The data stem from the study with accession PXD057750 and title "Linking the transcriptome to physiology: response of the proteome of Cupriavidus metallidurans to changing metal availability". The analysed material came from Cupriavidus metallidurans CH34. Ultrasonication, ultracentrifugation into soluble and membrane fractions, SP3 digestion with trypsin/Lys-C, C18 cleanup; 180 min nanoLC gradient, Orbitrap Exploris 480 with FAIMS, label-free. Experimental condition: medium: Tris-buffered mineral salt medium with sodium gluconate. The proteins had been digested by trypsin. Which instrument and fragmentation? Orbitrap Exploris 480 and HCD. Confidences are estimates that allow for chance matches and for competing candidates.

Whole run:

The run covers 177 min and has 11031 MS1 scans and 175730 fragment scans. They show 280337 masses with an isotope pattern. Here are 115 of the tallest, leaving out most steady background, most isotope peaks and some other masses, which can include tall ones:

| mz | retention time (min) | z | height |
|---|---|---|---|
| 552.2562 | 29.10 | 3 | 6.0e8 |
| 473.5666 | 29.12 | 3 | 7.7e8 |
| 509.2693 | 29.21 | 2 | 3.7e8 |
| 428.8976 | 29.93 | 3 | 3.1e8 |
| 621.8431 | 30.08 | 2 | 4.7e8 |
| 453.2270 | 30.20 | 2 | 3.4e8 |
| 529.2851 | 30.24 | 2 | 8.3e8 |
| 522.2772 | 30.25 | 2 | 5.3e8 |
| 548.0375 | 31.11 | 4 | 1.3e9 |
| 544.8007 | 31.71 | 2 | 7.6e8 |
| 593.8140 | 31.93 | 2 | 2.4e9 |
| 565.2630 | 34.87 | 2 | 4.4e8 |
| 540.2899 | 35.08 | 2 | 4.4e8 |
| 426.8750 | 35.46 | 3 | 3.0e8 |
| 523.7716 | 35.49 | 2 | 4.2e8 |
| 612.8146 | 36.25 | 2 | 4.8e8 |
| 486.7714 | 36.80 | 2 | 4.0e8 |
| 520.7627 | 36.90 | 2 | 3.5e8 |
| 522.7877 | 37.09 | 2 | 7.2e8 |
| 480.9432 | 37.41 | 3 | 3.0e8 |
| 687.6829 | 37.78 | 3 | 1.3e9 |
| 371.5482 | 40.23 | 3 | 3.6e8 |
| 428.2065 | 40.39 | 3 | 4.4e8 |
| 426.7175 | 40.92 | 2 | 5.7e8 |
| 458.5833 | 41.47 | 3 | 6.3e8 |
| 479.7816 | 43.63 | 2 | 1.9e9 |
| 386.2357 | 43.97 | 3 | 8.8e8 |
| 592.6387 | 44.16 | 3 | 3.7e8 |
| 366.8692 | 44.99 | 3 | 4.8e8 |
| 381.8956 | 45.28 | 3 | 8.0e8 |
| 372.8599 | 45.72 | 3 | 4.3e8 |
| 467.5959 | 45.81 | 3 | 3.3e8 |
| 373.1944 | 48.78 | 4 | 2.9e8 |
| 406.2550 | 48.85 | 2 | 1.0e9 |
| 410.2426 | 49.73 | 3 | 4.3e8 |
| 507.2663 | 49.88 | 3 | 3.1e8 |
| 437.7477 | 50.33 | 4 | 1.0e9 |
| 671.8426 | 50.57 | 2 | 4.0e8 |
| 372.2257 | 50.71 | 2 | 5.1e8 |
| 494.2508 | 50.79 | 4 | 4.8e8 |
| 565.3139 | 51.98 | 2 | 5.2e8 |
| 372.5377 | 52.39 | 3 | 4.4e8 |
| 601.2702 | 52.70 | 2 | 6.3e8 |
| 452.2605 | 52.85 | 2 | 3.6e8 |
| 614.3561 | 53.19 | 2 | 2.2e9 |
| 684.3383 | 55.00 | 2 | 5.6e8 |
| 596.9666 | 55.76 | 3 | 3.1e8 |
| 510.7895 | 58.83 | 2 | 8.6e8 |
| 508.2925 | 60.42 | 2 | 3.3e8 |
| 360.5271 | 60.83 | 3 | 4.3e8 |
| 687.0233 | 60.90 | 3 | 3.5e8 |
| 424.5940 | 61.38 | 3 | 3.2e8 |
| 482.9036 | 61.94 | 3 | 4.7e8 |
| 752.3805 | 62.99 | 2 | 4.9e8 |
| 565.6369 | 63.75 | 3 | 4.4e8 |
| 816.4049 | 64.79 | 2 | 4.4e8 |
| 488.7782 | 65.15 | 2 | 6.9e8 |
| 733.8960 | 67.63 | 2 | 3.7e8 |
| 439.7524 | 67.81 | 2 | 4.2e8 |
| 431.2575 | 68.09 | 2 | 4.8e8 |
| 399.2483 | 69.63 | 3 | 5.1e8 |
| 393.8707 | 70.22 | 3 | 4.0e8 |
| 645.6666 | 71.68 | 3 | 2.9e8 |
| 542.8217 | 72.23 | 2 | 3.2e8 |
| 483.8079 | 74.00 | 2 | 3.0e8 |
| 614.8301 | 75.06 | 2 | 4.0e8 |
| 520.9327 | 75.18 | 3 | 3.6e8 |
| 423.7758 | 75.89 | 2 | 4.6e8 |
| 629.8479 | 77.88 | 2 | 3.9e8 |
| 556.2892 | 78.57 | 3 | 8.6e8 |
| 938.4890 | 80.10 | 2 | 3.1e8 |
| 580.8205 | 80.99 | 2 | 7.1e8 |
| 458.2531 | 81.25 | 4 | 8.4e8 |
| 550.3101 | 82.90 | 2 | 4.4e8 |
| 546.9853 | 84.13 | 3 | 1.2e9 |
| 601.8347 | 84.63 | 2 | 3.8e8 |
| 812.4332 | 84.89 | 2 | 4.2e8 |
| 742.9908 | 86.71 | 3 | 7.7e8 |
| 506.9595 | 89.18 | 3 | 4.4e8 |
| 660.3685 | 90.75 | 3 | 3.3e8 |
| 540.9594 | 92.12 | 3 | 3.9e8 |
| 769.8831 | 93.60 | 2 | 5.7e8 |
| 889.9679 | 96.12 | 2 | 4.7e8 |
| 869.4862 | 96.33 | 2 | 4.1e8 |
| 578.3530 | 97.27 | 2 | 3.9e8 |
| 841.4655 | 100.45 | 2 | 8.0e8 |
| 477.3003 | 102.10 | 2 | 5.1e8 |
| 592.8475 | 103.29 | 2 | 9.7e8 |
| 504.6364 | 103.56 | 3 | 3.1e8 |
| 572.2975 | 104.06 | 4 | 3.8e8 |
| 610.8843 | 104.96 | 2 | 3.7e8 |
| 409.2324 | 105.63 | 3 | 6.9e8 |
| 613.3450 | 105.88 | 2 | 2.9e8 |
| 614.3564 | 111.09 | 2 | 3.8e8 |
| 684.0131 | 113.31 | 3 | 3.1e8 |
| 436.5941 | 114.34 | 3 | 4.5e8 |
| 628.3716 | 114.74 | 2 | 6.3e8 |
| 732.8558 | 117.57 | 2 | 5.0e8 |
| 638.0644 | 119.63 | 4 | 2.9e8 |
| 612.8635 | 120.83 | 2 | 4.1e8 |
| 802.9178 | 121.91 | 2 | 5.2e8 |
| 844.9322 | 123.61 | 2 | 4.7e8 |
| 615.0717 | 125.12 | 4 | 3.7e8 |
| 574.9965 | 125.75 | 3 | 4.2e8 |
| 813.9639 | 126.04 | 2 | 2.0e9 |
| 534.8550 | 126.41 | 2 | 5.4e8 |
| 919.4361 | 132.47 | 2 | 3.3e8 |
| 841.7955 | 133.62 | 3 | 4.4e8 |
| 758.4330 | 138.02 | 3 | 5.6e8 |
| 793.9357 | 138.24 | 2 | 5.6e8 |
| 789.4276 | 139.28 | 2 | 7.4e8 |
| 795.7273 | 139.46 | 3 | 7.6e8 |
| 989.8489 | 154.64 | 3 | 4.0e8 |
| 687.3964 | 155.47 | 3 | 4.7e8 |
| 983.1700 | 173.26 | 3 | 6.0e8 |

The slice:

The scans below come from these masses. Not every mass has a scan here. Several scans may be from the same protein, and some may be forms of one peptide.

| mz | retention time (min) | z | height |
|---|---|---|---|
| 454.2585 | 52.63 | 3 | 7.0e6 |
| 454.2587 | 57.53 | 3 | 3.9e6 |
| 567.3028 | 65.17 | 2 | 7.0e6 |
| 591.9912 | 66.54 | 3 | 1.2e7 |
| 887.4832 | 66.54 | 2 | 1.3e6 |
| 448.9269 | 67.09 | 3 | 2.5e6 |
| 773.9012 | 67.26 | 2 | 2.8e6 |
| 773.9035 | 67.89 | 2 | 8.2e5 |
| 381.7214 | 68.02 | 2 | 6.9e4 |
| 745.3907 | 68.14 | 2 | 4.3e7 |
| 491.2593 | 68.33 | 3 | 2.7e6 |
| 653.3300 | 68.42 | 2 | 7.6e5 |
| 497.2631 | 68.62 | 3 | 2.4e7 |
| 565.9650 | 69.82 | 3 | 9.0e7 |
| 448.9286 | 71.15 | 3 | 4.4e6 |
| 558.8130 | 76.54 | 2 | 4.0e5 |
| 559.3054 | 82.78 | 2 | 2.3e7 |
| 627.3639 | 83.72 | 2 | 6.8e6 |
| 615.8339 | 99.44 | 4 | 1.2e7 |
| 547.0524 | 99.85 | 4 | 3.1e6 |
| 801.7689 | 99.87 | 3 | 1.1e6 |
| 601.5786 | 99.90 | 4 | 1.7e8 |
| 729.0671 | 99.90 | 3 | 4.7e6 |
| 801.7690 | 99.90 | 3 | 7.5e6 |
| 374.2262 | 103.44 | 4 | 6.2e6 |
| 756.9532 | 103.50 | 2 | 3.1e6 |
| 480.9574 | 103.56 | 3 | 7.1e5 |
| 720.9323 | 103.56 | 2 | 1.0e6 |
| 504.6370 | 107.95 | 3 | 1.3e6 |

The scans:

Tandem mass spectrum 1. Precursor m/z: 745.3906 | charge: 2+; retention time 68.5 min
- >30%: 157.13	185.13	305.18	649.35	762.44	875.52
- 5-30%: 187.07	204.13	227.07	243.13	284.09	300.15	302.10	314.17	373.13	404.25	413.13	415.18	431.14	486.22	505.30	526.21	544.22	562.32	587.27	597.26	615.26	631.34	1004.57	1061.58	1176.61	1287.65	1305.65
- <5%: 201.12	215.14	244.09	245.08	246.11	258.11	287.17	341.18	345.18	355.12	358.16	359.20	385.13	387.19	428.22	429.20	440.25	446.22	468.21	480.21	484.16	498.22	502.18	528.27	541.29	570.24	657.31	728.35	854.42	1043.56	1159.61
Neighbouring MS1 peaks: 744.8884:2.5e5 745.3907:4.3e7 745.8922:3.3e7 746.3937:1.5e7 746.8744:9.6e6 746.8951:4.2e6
Top hit: ALEDGEIISGTVTGK
Certainty: very high, 99%
Marked peaks:
157.13 → a2
762.44 → y8
185.13 → b2
649.35 → y7
305.18 → y3
875.52 → y9
562.32 → y6
1176.61 → y12
1061.58 → y11
302.10 → internal EDG
1305.65 → y13
204.13 → y2
187.07 → internal GE
404.25 → y4
615.26 → b6
415.18 → internal LEDG
243.13 → internal LE
431.14 → internal EDGE
505.30 → y5
314.17 → b3
1004.57 → y10
227.07 → internal ED-H2O
486.22 → b5
1287.65 → y13-H2O
300.15 → internal GEI
597.26 → b6-H2O
631.34 → y7-H2O
587.27 → a6
284.09 → internal EDG-H2O
245.08 → internal ED
215.14 → internal LE-CO
468.21 → b5-H2O
358.16 → internal LED
728.35 → b7
429.20 → b4
345.18 → internal SGTV
287.17 → y3-H2O
246.11 → internal SGT
1043.56 → y11-H2O
201.12 → internal IS

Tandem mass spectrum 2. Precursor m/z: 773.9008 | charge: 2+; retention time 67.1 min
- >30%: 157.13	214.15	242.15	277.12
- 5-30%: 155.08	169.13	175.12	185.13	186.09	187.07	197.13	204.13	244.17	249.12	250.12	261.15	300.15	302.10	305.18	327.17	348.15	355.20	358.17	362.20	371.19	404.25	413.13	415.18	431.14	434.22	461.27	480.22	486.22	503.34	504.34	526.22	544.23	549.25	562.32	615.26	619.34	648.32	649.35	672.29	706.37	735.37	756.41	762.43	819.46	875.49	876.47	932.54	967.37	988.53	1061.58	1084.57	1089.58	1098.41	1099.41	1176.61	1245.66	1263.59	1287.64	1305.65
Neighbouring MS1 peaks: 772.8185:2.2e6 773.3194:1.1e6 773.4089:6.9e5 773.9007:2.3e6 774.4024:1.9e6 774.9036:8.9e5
Compared with scan 1, this peptide measures about 57.02 Da heavier. The peaks in common include scan 1's y3, y4, y6, y7, y8, y11, y12 and y13. Shifted by that mass: that scan's b2 to 242.15, b3 to 371.19, b4 to 486.22, b6 to 672.29.
Top hit: [+57.0215]-ALEDGEIISGTVTGK
Certainty: moderate, 65%
Marked peaks:
214.15 → a2
242.15 → b2
305.18 → y3
649.35 → y7
1305.65 → y13
762.43 → y8
302.10 → internal EDG
1061.58 → y11
562.32 → y6
204.13 → y2
672.29 → b6
486.22 → b4
1176.61 → y12
300.15 → internal GEI
431.14 → internal EDGE
415.18 → internal LEDG
371.19 → b3
404.25 → y4
1287.64 → y13-H2O

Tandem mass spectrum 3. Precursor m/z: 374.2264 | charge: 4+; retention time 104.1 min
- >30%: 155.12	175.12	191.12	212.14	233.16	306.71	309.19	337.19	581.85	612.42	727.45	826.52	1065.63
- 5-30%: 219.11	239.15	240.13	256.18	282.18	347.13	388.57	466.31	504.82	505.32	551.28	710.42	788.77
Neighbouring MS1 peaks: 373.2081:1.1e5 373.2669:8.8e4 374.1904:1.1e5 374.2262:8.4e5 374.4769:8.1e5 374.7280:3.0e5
Top hit: AFLPGS[-18.0106]LVDVRPIK
Certainty: high, 85%
Marked peaks:
191.12 → a2
306.71 → y5^2
612.42 → y5
727.45 → y6
581.85 → y11^2
826.52 → y7
337.19 → internal LPGS[-18.0106]
1065.63 → y10
505.32 → y9^2 isotope
551.28 → internal PGS[-18.0106]LVD
504.82 → y9^2
240.13 → internal GS[-18.0106]L
256.18 → internal VR
219.11 → b2
710.42 → y6-NH3

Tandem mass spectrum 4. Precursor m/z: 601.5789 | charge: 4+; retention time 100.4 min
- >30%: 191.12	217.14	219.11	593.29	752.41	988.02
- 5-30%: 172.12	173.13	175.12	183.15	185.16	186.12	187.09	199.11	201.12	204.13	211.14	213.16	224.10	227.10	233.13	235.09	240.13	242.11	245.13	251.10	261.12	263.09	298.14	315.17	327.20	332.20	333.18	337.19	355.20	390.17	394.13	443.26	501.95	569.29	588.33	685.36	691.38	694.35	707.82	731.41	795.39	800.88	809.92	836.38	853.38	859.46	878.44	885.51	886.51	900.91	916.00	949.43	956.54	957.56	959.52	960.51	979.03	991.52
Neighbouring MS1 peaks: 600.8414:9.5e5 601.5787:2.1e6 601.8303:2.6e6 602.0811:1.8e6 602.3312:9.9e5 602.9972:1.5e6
Top hit: AFLPGSLVDVRPIKDTTPYEGK
Certainty: very high, 99%
Marked peaks:
191.12 → a2
219.11 → b2
593.29 → y5
752.41 → y13^2
988.02 → y18^2
204.13 → y2
242.11 → internal PGS
185.16 → internal LV-CO
859.46 → y15^2
691.38 → y19^3
199.11 → internal TP
809.92 → y14^2
569.29 → internal PGSLVD
355.20 → internal LPGS
213.16 → internal LV
333.18 → y3
173.13 → internal SL-CO
959.52 → y17^2
315.17 → y3-H2O
795.39 → y7
233.13 → internal PY-CO
390.17 → internal PYE
261.12 → internal PY
224.10 → internal PGS-H2O
183.15 → internal LP-CO
332.20 → b3
186.12 → y2-H2O
211.14 → internal LP
916.00 → y16^2
201.12 → internal SL
501.95 → y13^3
694.35 → y6
979.03 → y18-H2O^2

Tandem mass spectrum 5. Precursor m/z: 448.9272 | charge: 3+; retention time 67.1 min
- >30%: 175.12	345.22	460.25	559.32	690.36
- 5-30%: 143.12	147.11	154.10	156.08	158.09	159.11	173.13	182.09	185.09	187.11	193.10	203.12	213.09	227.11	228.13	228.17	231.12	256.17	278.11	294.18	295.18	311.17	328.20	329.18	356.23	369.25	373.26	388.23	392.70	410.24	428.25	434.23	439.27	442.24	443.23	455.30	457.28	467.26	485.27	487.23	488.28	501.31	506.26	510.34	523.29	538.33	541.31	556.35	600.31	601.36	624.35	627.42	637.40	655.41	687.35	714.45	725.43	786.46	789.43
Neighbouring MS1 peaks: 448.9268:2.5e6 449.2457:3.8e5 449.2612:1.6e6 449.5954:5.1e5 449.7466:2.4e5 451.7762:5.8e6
Top hit: VKGGLTVMVN[+0.9840]GIR
Certainty: very high, 99%
Marked peaks:
345.22 → y3
460.25 → y4
559.32 → y5
175.12 → y1
690.36 → y6
655.41 → b7
556.35 → b6
203.12 → internal VM-CO
538.33 → b6-H2O
786.46 → b8
329.18 → internal GGLT
637.40 → b7-H2O
328.20 → y3-NH3
231.12 → internal VM
158.09 → y1-NH3
442.24 → y4-H2O
356.23 → internal KGGL
228.13 → internal GGL
789.43 → y7
228.17 → b2
455.30 → b5

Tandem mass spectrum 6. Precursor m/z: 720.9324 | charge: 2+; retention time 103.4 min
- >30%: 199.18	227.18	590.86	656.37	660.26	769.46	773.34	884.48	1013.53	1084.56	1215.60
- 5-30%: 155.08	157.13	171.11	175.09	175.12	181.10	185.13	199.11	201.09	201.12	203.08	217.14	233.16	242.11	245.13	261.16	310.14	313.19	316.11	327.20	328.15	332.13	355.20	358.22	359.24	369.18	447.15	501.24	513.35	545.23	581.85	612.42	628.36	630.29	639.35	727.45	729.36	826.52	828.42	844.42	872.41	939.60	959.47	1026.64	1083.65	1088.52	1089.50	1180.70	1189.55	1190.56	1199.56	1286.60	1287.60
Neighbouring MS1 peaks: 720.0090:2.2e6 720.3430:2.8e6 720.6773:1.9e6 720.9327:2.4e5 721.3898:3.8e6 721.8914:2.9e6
Relative to scan 3, the neutral mass is about 53.03 Da lighter. Recurring here: scan 3's y5, y6 and y7.
Top hit: FLPGSLVDVRPIK
Certainty: very high, 99%
Marked peaks:
590.86 → y11^2
1180.70 → y11
612.42 → y5
233.16 → a2
727.45 → y6
826.52 → y7
1083.65 → y10
358.22 → b3
939.60 → y8
513.35 → y4
581.85 → y11-H2O^2
261.16 → b2

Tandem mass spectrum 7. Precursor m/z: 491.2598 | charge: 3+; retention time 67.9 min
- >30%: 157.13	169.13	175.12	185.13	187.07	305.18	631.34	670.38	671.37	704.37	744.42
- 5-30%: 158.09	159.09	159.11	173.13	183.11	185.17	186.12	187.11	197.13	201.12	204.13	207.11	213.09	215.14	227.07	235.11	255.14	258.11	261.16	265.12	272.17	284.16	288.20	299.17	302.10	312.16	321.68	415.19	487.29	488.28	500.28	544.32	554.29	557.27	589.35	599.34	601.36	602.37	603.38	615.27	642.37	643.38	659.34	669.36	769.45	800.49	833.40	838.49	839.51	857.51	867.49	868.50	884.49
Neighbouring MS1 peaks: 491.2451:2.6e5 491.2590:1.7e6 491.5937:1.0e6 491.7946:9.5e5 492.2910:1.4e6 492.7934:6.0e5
Relative to scan 1, the neutral mass is about 18.01 Da lighter. The peaks in common include that scan's b2, b6, y2 and y3. Moved by the same mass: scan 1's y5 to 487.29, y6 to 544.32, y7 to 631.34, y8 to 744.42, y9 to 857.51.
Top hit: ALEDGEIISGT[-18.0106]VTGK
Certainty: high, 85%
Marked peaks:
157.13 → a2
631.34 → y7
744.42 → y8
185.13 → b2
305.18 → y3
204.13 → y2
302.10 → internal EDG
839.51 → y9-H2O
544.32 → y6
186.12 → y2-H2O
615.27 → b6
187.11 → y2-NH3
857.51 → y9
284.16 → internal T[-18.0106]VT
487.29 → y5

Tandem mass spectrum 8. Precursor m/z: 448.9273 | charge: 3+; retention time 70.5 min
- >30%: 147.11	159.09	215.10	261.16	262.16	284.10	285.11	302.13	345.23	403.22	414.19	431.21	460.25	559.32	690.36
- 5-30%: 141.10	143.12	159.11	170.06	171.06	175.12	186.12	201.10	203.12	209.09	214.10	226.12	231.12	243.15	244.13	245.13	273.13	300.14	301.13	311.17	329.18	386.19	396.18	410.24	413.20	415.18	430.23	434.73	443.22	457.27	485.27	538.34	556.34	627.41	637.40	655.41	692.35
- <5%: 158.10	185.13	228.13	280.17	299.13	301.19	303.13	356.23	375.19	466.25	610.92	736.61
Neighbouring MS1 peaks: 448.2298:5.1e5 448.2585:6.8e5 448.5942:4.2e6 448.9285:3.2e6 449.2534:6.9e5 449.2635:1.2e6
The same precursor as scan 5, but 3 min later. Shared peaks include scan 5's b6, b7, y1, y3, y4, y5 and y6.
Top hit: VKGGLTVMVN[+0.9840]GIR
Certainty: very high, 99%
Marked peaks:
345.23 → y3
460.25 → y4
559.32 → y5
690.36 → y6
556.34 → b6
655.41 → b7
175.12 → y1
443.22 → y4-NH3
538.34 → b6-H2O
243.15 → internal KGG
637.40 → b7-H2O
329.18 → internal GGLT
280.17 → y5^2
356.23 → internal KGGL
228.13 → internal GGL

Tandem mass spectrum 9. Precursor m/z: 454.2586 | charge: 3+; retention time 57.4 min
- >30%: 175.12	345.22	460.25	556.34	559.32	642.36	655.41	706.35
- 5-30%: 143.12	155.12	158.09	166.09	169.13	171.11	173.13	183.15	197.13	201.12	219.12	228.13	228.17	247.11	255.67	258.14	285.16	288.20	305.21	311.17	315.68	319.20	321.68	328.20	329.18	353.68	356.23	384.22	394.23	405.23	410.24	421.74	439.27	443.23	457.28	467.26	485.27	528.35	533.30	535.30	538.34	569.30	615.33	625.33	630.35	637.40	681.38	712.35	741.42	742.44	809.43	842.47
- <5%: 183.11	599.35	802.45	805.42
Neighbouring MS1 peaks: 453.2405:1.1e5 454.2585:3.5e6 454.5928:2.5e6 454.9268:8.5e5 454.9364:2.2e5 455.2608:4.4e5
Against scan 8, this peptide measures about 15.99 Da heavier. The peaks in common include that scan's b6, b7, y1, y3, y4 and y5. Shifted by that mass: that scan's y6 to 706.35.
Top hit: VKGGLTVM[+15.9949]VN[+0.9840]GIR
Certainty: very high, 99%
Marked peaks:
345.22 → y3
559.32 → y5
460.25 → y4
642.36 → y6-CH4SO
175.12 → y1
706.35 → y6
556.34 → b6
655.41 → b7
538.34 → b6-H2O
321.68 → y6-CH4SO^2
219.12 → internal VM[+15.9949]-CO
741.42 → y7-CH4SO
637.40 → b7-H2O
173.13 → internal TV-CO
158.09 → y1-NH3
228.17 → b2
842.47 → y8-CH4SO
319.20 → b7-H2O^2
143.12 → internal GL-CO
353.68 → y6^2
443.23 → y4-NH3
528.35 → a6
356.23 → internal KGGL
247.11 → internal VM[+15.9949]
288.20 → y2
171.11 → internal GL
201.12 → internal TV
228.13 → internal GGL
328.20 → y3-NH3
183.11 → internal TV-H2O
802.45 → b8
805.42 → y7

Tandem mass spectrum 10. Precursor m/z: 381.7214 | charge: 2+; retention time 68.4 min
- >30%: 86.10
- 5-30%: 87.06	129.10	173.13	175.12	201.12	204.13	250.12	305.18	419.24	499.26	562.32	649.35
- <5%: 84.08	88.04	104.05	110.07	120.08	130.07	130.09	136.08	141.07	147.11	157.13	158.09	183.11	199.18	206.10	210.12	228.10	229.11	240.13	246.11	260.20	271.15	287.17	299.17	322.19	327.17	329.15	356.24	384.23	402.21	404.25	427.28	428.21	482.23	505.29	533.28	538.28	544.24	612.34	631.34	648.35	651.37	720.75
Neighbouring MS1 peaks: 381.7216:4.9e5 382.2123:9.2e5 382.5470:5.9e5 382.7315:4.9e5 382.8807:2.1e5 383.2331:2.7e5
Compared with scan 1, this peptide measures about 727.34 Da lighter. Shared peaks include that scan's y2, y3, y4, y5, y6 and y7.
Top hit: ISGTVTGK
Certainty: very high, 99%
Marked peaks:
86.10 → immonium L/I
649.35 → y7
305.18 → y3
173.13 → a2
562.32 → y6
201.12 → b2
204.13 → y2
129.10 → y1-H2O
147.11 → y1
246.11 → internal SGT
631.34 → y7-H2O
84.08 → immonium K-NH3
228.10 → internal SGT-H2O
240.13 → b3-H2O
130.09 → y1-NH3
404.25 → y4
183.11 → b2-H2O
505.29 → y5
287.17 → y3-H2O

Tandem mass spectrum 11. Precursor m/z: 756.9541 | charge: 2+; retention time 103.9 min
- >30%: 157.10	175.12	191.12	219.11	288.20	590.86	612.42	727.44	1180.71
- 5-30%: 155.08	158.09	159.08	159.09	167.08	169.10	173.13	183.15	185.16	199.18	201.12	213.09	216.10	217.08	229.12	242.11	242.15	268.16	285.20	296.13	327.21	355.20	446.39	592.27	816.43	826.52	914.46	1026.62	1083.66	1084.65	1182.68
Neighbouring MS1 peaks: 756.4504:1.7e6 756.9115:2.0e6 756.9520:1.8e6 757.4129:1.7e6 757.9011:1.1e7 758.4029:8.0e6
Top hit: AFLPGSLVDVRPIK selected as M+1
Certainty: very high, 99%
Marked peaks:
1180.71 → y11
219.11 → b2
612.42 → y5
191.12 → a2
590.86 → y11^2
727.44 → y6
242.11 → internal PGS
201.12 → internal SL
826.52 → y7
1083.66 → y10
155.08 → internal PG
355.20 → internal LPGS
173.13 → internal SL-CO
1026.62 → y9
268.16 → internal LPG

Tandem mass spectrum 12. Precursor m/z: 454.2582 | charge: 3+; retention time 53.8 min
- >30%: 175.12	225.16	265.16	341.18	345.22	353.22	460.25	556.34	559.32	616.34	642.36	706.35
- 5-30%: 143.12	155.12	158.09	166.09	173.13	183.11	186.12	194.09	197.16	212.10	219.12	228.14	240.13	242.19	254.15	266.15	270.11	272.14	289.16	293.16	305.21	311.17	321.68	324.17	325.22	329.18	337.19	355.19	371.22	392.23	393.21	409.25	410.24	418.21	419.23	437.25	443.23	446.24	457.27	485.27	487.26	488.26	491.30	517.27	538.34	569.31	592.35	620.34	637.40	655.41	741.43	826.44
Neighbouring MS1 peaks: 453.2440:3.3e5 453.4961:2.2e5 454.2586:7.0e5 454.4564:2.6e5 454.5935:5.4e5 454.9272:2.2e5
The same precursor as scan 9, but 4 min earlier. Shared peaks include that scan's b6, b7, y1, y3, y4, y5 and y6.
Top hit: VKGGLTVM[+15.9949]VN[+0.9840]GIR
Certainty: very high, 99%
Marked peaks:
460.25 → y4
345.22 → y3
559.32 → y5
175.12 → y1
642.36 → y6-CH4SO
556.34 → b6
706.35 → y6
655.41 → b7
538.34 → b6-H2O
158.09 → y1-NH3
443.23 → y4-NH3
637.40 → b7-H2O
741.43 → y7-CH4SO
329.18 → internal GGLT
228.14 → internal GGL
393.21 → b8-NH3^2

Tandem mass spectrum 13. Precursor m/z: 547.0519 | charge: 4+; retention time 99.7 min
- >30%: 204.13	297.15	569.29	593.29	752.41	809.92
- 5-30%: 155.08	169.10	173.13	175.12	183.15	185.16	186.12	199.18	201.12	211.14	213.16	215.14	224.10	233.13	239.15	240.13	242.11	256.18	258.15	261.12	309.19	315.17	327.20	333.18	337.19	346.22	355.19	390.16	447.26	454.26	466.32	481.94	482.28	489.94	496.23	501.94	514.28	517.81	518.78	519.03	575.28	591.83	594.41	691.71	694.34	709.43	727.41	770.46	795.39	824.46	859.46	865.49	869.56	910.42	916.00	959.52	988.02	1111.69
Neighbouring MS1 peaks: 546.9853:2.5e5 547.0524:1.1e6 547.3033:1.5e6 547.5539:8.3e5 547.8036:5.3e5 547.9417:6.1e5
Compared with scan 4, the neutral mass is about 218.11 Da lighter. The peaks in common include that scan's y7, y13^2, y13^3, y14^2, y15^2, y16^2, y17^2 and y18^2.
Top hit: LPGSLVDVRPIKDTTPYEGK
Certainty: very high, 99%
Marked peaks:
593.29 → y5
204.13 → y2
752.41 → y13^2
297.15 → y5^2
569.29 → internal PGSLVD
809.92 → y14^2
333.18 → y3
859.46 → y15^2
242.11 → internal PGS
155.08 → internal PG
501.94 → y13^3
240.13 → internal GSL-H2O
183.15 → a2
315.17 → y3-H2O
390.16 → internal PYE
173.13 → internal SL-CO
988.02 → y18^2
694.34 → y6
233.13 → internal PY-CO
261.12 → internal PY
454.26 → internal PIKD
496.23 → y4
795.39 → y7
201.12 → internal SL
575.28 → y5-H2O
910.42 → y8
211.14 → b2
185.16 → internal LV-CO
519.03 → y19^4 isotope
959.52 → y17^2
518.78 → y19^4
337.19 → b4-H2O
258.15 → internal GSL
186.12 → y2-H2O
916.00 → y16^2
466.32 → internal VRPI
224.10 → internal PGS-H2O
213.16 → internal LV
256.18 → internal VR
517.81 → b10^2

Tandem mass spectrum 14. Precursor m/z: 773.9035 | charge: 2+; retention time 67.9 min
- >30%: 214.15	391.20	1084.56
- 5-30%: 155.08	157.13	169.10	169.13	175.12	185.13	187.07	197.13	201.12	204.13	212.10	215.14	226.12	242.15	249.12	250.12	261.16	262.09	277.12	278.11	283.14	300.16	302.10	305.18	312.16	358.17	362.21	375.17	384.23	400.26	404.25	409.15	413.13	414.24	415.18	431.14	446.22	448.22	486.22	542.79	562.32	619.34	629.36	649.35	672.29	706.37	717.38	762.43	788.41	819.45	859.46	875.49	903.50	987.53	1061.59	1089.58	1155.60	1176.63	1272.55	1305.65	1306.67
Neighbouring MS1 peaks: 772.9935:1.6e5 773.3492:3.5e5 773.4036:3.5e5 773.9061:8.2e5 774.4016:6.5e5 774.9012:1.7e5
Against scan 1, this peptide measures about 57.03 Da heavier. Recurring here: scan 1's y2, y3, y4, y6, y7, y8, y11 and y13. Shifted by that mass: that scan's b2 to 242.15, b4 to 486.22.
Top hit: [+57.0215]-ALEDGEIISGTVTGK
Certainty: moderate, 70%
Marked peaks:
214.15 → a2
305.18 → y3
242.15 → b2
562.32 → y6
649.35 → y7
762.43 → y8
204.13 → y2
1305.65 → y13
431.14 → internal EDGE
1061.59 → y11
404.25 → y4
300.16 → internal GEI
302.10 → internal EDG
486.22 → b4
415.18 → internal LEDG
987.53 → y10-NH3

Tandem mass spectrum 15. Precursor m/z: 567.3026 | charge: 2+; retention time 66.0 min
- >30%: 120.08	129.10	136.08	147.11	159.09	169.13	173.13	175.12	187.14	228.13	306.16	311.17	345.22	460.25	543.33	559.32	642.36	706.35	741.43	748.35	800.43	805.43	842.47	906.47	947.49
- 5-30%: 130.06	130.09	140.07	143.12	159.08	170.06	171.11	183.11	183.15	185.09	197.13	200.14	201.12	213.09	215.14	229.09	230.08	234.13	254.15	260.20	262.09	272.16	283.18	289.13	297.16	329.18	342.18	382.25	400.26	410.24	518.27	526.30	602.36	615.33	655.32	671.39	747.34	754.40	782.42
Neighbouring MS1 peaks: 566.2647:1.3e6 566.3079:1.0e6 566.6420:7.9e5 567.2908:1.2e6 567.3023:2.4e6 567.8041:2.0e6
Compared with scan 12, the neutral mass is about 227.16 Da lighter. Recurring here: scan 12's y1, y3, y4, y5 and y6. Shifted by that mass: scan 12's b6 to 329.18 (b4 here).
Top hit: GGLTVM[+15.9949]VN[+0.9840]GIR
Certainty: very high, 99%
Marked peaks:
706.35 → y6
345.22 → y3
460.25 → y4
642.36 → y6-CH4SO
559.32 → y5
741.43 → y7-CH4SO
175.12 → y1
805.43 → y7
842.47 → y8-CH4SO
311.17 → b4-H2O
228.13 → b3
906.47 → y8
272.16 → internal GLT
329.18 → b4
200.14 → a3
410.24 → b5-H2O
254.15 → internal GLT-H2O

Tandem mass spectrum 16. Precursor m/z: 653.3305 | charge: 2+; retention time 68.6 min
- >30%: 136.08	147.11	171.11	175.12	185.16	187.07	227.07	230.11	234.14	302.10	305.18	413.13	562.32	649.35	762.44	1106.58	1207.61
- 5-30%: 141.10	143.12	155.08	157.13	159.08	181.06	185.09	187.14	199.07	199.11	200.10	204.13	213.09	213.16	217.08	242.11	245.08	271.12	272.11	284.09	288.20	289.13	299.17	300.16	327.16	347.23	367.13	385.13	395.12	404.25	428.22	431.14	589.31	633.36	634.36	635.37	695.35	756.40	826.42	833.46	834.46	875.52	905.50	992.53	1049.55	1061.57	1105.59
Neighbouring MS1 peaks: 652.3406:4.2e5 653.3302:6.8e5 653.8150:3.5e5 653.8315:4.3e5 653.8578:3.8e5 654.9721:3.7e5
Against scan 1, the neutral mass is about 184.12 Da lighter. Recurring here: that scan's y2, y3, y4, y6, y7, y8, y9 and y11. Moved by the same mass: scan 1's b4 to 245.08 (b2 here), b5 to 302.10 (b3 here), b6 to 431.14 (b4 here).
Top hit: EDGEIISGTVTGK
Certainty: very high, 99%
Marked peaks:
762.44 → y8
649.35 → y7
305.18 → y3
413.13 → b4-H2O
147.11 → y1
302.10 → b3
227.07 → b2-H2O
562.32 → y6
875.52 → y9
284.09 → b3-H2O
204.13 → y2
431.14 → b4
300.16 → internal GEI
245.08 → b2
217.08 → a2
1061.57 → y11
404.25 → y4

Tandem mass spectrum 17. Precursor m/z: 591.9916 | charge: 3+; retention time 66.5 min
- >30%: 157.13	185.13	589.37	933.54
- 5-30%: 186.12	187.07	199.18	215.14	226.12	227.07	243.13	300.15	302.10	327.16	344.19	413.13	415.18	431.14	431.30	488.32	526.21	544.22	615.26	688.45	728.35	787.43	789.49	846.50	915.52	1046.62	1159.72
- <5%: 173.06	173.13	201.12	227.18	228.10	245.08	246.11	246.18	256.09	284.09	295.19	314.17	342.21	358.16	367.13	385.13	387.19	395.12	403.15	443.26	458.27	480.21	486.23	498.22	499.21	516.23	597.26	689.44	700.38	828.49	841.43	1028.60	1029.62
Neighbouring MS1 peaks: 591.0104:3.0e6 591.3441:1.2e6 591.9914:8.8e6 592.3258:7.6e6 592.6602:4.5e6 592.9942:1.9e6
Against scan 1, this peptide measures about 284.19 Da heavier. Shared peaks include that scan's b2, b3, b6 and b7. Shifted by that mass: that scan's y2 to 488.32 (y4 here), y3 to 589.37 (y5 here), y5 to 789.49 (y7 here), y6 to 846.50 (y8 here), y7 to 933.54 (y9 here).
Top hit: ALEDGEIISGTVTGK[+57.0215]VK
Certainty: high, 85%
Alternative assignments: ALEDGEIISGTVTGKVK[+57.0215] (very low, 5%)
Same sequence; the site is what is uncertain.
Marked peaks (top candidate):
157.13 → a2
933.54 → y9
185.13 → b2
589.37 → y5
1046.62 → y10
302.10 → internal EDG
187.07 → internal GE
846.50 → y8
431.14 → internal EDGE
488.32 → y4
415.18 → internal LEDG
300.15 → internal GEI
243.13 → internal LE
915.52 → y9-H2O
615.26 → b6
789.49 → y7
431.30 → y3
728.35 → b7
199.18 → internal II-CO
344.19 → internal TGK[+57.0215]
227.07 → internal ED-H2O
215.14 → internal LE-CO
443.26 → internal VTGK[+57.0215]
1028.60 → y10-H2O
201.12 → internal IS
173.13 → internal IS-CO
173.06 → internal DG
284.09 → internal EDG-H2O
245.08 → internal ED
246.18 → y2
227.18 → internal II
342.21 → internal GK[+57.0215]V
597.26 → b6-H2O
358.16 → internal LED
458.27 → y9-H2O^2
314.17 → b3
228.10 → internal SGT-H2O
828.49 → y8-H2O
246.11 → internal SGT
295.19 → y5^2
841.43 → b8

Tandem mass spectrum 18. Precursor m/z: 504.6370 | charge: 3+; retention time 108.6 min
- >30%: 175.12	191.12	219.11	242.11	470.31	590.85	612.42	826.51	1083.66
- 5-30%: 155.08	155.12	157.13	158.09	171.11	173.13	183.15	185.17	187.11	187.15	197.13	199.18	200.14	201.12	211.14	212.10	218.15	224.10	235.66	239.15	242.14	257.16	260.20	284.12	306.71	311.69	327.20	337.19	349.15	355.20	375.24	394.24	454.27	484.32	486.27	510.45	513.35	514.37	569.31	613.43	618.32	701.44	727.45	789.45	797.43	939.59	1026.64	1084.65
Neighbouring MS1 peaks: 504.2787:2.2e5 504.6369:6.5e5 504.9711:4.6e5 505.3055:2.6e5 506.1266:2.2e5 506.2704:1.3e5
Relative to scan 3, this peptide measures about 18.01 Da heavier. Recurring here: that scan's b2, y5, y5^2, y6 and y7. Shifted by that mass, divided by the ion's charge: scan 3's y10 to 1083.66, y11^2 to 590.85.
Top hit: AFLPGSLVDVRPIK
Certainty: very high, 99%
Marked peaks:
191.12 → a2
219.11 → b2
612.42 → y5
826.51 → y7
242.11 → internal PGS
470.31 → y8^2
1083.66 → y10
590.85 → y11^2
727.45 → y6
155.08 → internal PG
355.20 → internal LPGS
486.27 → b5
394.24 → y11^3
306.71 → y5^2
1026.64 → y9
173.13 → internal SL-CO
183.15 → internal LP-CO
224.10 → internal PGS-H2O
939.59 → y8
201.12 → internal SL
260.20 → y2
513.35 → y4
211.14 → internal LP

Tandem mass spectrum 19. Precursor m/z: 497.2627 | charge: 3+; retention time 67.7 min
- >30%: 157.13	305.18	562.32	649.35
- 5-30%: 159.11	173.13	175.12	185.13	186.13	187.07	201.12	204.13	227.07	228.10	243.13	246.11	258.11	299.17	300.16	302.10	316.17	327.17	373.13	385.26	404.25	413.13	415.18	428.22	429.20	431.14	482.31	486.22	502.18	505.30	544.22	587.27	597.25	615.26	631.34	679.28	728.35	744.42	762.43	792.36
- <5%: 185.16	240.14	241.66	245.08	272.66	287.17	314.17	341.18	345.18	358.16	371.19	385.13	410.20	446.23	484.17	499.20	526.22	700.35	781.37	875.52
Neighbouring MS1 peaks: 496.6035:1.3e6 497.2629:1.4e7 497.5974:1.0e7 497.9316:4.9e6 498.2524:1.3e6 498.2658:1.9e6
The same neutral mass as scan 1, at another charge. Shared peaks include scan 1's y2, y3, y4, y5, y6, y7, y8 and y9.
Top hit: ALEDGEIISGTVTGK
Certainty: very high, 99%
Marked peaks:
649.35 → y7
305.18 → y3
157.13 → a2
562.32 → y6
185.13 → b2
615.26 → b6
302.10 → internal EDG
762.43 → y8
204.13 → y2
486.22 → b5
187.07 → internal GE
404.25 → y4
631.34 → y7-H2O
201.12 → internal IS
228.10 → internal SGT-H2O
597.25 → b6-H2O
246.11 → internal SGT
316.17 → y7-H2O^2
415.18 → internal LEDG
243.13 → internal LE
587.27 → a6
300.16 → internal GEI
227.07 → internal ED-H2O
429.20 → b4
728.35 → b7
505.30 → y5
173.13 → internal IS-CO
744.42 → y8-H2O
314.17 → b3
358.16 → internal LED
700.35 → a7
287.17 → y3-H2O
272.66 → y6-H2O^2
875.52 → y9
345.18 → internal SGTV
245.08 → internal ED

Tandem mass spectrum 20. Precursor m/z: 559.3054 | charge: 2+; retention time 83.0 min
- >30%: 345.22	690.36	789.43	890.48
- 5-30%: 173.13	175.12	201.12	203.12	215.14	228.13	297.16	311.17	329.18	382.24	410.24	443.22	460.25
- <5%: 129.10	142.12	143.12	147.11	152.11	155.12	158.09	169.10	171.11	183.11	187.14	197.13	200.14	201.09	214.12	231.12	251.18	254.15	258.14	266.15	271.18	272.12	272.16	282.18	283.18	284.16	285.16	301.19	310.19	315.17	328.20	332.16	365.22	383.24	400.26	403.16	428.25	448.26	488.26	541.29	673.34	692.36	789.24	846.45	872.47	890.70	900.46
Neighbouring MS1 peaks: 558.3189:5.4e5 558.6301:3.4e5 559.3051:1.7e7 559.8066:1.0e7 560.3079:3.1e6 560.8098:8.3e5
Compared with scan 15, the neutral mass is about 15.99 Da lighter. The peaks in common include scan 15's b3, b4, y1, y3 and y4. Shifted by that mass: scan 15's y6 to 690.36, y7 to 789.43, y8 to 890.48.
Top hit: GGLTVMVN[+0.9840]GIR
Certainty: very high, 99%
Marked peaks:
690.36 → y6
345.22 → y3
789.43 → y7
890.48 → y8
311.17 → b4-H2O
228.13 → b3
173.13 → internal TV-CO
329.18 → b4
175.12 → y1
460.25 → y4
215.14 → internal LT
410.24 → b5-H2O
201.12 → internal TV
203.12 → internal VM-CO
443.22 → y4-NH3
183.11 → internal TV-H2O
143.12 → internal GL-CO
197.13 → internal LT-H2O
403.16 → internal MVN[+0.9840]G
231.12 → internal VM
254.15 → internal GLT-H2O
272.16 → internal GLT
187.14 → internal LT-CO
400.26 → a5
200.14 → a3
328.20 → y3-NH3
428.25 → b5
272.12 → internal VN[+0.9840]G
872.47 → y8-H2O
271.18 → y2-NH3
171.11 → internal GL
158.09 → y1-NH3
332.16 → internal TVM
673.34 → y6-NH3
301.19 → a4

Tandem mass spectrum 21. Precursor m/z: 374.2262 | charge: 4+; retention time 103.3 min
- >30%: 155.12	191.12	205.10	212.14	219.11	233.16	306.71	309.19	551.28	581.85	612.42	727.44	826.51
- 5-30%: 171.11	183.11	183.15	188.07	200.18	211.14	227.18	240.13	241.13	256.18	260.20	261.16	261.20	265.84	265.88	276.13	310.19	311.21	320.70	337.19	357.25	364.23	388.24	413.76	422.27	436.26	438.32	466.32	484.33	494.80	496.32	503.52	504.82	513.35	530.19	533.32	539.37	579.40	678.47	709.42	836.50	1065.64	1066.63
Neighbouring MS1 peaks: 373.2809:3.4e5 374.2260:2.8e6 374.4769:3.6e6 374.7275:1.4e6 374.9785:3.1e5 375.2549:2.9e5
Same precursor as scan 3. The peaks in common include scan 3's b2, y5, y5^2, y6, y7, y9^2, y10 and y11^2.
Top hit: AFLPGS[-18.0106]LVDVRPIK
Certainty: high, 85%
Marked peaks:
191.12 → a2
306.71 → y5^2
727.44 → y6
612.42 → y5
233.16 → internal FL-CO
155.12 → internal S[-18.0106]L-CO
826.51 → y7
581.85 → y11^2
219.11 → b2
551.28 → internal PGS[-18.0106]LVD
183.15 → internal LP-CO
337.19 → internal LPGS[-18.0106]
504.82 → y9^2
240.13 → internal GS[-18.0106]L
256.18 → internal VR
533.32 → y10^2
1065.64 → y10
413.76 → y7^2
357.25 → y3
513.35 → y4
261.16 → internal FL
388.24 → y11^3
709.42 → y6-H2O
260.20 → y2
364.23 → y6^2
436.26 → internal PGS[-18.0106]LV
183.11 → internal S[-18.0106]L
496.32 → y4-NH3
211.14 → internal LP

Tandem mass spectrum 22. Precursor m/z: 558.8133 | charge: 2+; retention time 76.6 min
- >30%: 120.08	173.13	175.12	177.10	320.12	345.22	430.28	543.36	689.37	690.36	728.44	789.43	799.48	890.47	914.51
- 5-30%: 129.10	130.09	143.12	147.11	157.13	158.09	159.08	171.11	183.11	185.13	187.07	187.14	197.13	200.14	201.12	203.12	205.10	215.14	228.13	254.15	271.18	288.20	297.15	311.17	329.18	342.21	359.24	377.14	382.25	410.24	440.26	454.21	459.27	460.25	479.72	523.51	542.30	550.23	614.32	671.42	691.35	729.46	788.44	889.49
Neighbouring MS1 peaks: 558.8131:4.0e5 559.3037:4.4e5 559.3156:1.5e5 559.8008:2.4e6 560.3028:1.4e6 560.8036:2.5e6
Relative to scan 20, this peptide measures about 0.98 Da lighter. Shared peaks include scan 20's b3, b4, y1 and y3. Shifted by that mass: that scan's y4 to 459.27, y6 to 689.37, y7 to 788.44, y8 to 889.49.
Top hit: GGLTVMVNGIR
Certainty: very high, 99%
Marked peaks:
689.37 → y6
345.22 → y3
175.12 → y1
788.44 → y7
311.17 → b4-H2O
228.13 → b3
329.18 → b4
889.49 → y8
410.24 → b5-H2O
158.09 → y1-NH3
271.18 → y2-NH3
200.14 → a3
459.27 → y4
288.20 → y2
Probably co-isolated: GFDAGQIAALR/2 at m/z 559.80, with b2 205.10, b3 320.12, y3 359.24, y4 430.28, y5 543.36, y6 671.42, y7 728.44, y9 914.51

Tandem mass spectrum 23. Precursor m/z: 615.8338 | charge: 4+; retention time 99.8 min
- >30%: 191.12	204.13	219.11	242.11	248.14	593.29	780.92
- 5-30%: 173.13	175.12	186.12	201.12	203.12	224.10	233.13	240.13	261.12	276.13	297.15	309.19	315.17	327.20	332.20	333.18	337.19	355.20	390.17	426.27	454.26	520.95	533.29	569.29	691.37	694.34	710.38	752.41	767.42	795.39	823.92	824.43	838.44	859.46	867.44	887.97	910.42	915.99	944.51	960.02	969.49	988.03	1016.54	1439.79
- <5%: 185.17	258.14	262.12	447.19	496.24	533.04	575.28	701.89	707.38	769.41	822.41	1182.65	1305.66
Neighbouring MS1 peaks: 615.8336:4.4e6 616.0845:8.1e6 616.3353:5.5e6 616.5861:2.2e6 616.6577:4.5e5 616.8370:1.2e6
Against scan 4, the neutral mass is about 57.02 Da heavier. The peaks in common include scan 4's b2, b3, y2, y3, y5, y6 and y7. Shifted by that mass, divided by the ion's charge: that scan's y13^2 to 780.92, y13^3 to 520.95, y14^2 to 838.44, y15^2 to 887.97, y16^2 to 944.51.
Top hit: AFLPGSLVDVRPIK[+57.0215]DTTPYEGK
Certainty: moderate, 70%
Marked peaks:
191.12 → a2
219.11 → b2
593.29 → y5
242.11 → internal PGS
204.13 → y2
780.92 → y13^2
1016.54 → y18^2
887.97 → y15^2
838.44 → y14^2
988.03 → y17^2
355.20 → internal LPGS
569.29 → internal PGSLVD
333.18 → y3
390.17 → internal PYE
315.17 → y3-H2O
173.13 → internal SL-CO
795.39 → y7
224.10 → internal PGS-H2O
520.95 → y13^3
261.12 → internal PY
710.38 → y19^3
233.13 → internal PY-CO
186.12 → y2-H2O
240.13 → internal GSL-H2O
201.12 → internal SL
533.29 → y19^4 isotope
910.42 → y8
944.51 → y16^2
454.26 → internal PGSLV
332.20 → b3
297.15 → y5^2
694.34 → y6
575.28 → y5-H2O
258.14 → internal GSL
1305.66 → y11
447.19 → internal PYEG
533.04 → y19^4
496.24 → y4

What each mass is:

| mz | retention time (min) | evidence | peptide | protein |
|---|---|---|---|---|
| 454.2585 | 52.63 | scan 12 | VKGGLTVM[+15.9949]VN[+0.9840]GIR | rpsA |
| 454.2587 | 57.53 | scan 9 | VKGGLTVM[+15.9949]VN[+0.9840]GIR | rpsA |
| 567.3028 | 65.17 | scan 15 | GGLTVM[+15.9949]VN[+0.9840]GIR | rpsA |
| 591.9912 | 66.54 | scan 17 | ALEDGEIISGTVTGK[+57.0215]VK (site uncertain) | rpsA |
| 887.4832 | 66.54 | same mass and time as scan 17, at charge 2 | ALEDGEIISGTVTGK[+57.0215]VK (site uncertain) | rpsA |
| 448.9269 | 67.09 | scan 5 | VKGGLTVMVN[+0.9840]GIR | rpsA |
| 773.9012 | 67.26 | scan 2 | [+57.0215]-ALEDGEIISGTVTGK (uncertain) | rpsA, if the peptide is right |
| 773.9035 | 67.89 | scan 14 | [+57.0215]-ALEDGEIISGTVTGK (uncertain) | rpsA, if the peptide is right |
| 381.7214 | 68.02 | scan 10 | ISGTVTGK | rpsA |
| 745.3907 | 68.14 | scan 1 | ALEDGEIISGTVTGK | rpsA |
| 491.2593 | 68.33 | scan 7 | ALEDGEIISGT[-18.0106]VTGK | rpsA |
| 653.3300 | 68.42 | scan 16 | EDGEIISGTVTGK | rpsA |
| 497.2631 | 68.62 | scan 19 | ALEDGEIISGTVTGK | rpsA |
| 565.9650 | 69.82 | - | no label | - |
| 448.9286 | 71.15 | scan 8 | VKGGLTVMVN[+0.9840]GIR | rpsA |
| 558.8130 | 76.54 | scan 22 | GGLTVMVNGIR | rpsA |
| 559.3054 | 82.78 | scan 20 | GGLTVMVN[+0.9840]GIR | rpsA |
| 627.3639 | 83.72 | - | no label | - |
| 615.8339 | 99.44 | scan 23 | AFLPGSLVDVRPIK[+57.0215]DTTPYEGK (uncertain) | rpsA, if the peptide is right |
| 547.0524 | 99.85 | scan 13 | LPGSLVDVRPIKDTTPYEGK | rpsA |
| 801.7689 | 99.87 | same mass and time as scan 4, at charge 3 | AFLPGSLVDVRPIKDTTPYEGK | rpsA |
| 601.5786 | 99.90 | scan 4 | AFLPGSLVDVRPIKDTTPYEGK | rpsA |
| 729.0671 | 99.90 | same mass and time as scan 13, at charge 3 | LPGSLVDVRPIKDTTPYEGK | rpsA |
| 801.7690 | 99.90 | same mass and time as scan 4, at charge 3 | AFLPGSLVDVRPIKDTTPYEGK | rpsA |
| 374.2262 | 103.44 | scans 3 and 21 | AFLPGS[-18.0106]LVDVRPIK | rpsA |
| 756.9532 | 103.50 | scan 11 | AFLPGSLVDVRPIK selected as M+1 | rpsA |
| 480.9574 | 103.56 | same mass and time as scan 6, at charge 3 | FLPGSLVDVRPIK | rpsA |
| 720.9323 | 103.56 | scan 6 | FLPGSLVDVRPIK | rpsA |
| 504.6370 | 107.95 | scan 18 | AFLPGSLVDVRPIK | rpsA |

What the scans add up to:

- Scans 1, 3, 4, 5, 6, 7, 8, 9, 10, 11, 12, 13, 15, 16, 17, 18, 19, 20, 21 and 22: 10 peptides of 30S ribosomal protein S1 (rpsA, Q1LQG8). These scans cover residues 106-155 of its 564 residues. Scans 2, 14 and 23 may belong here too.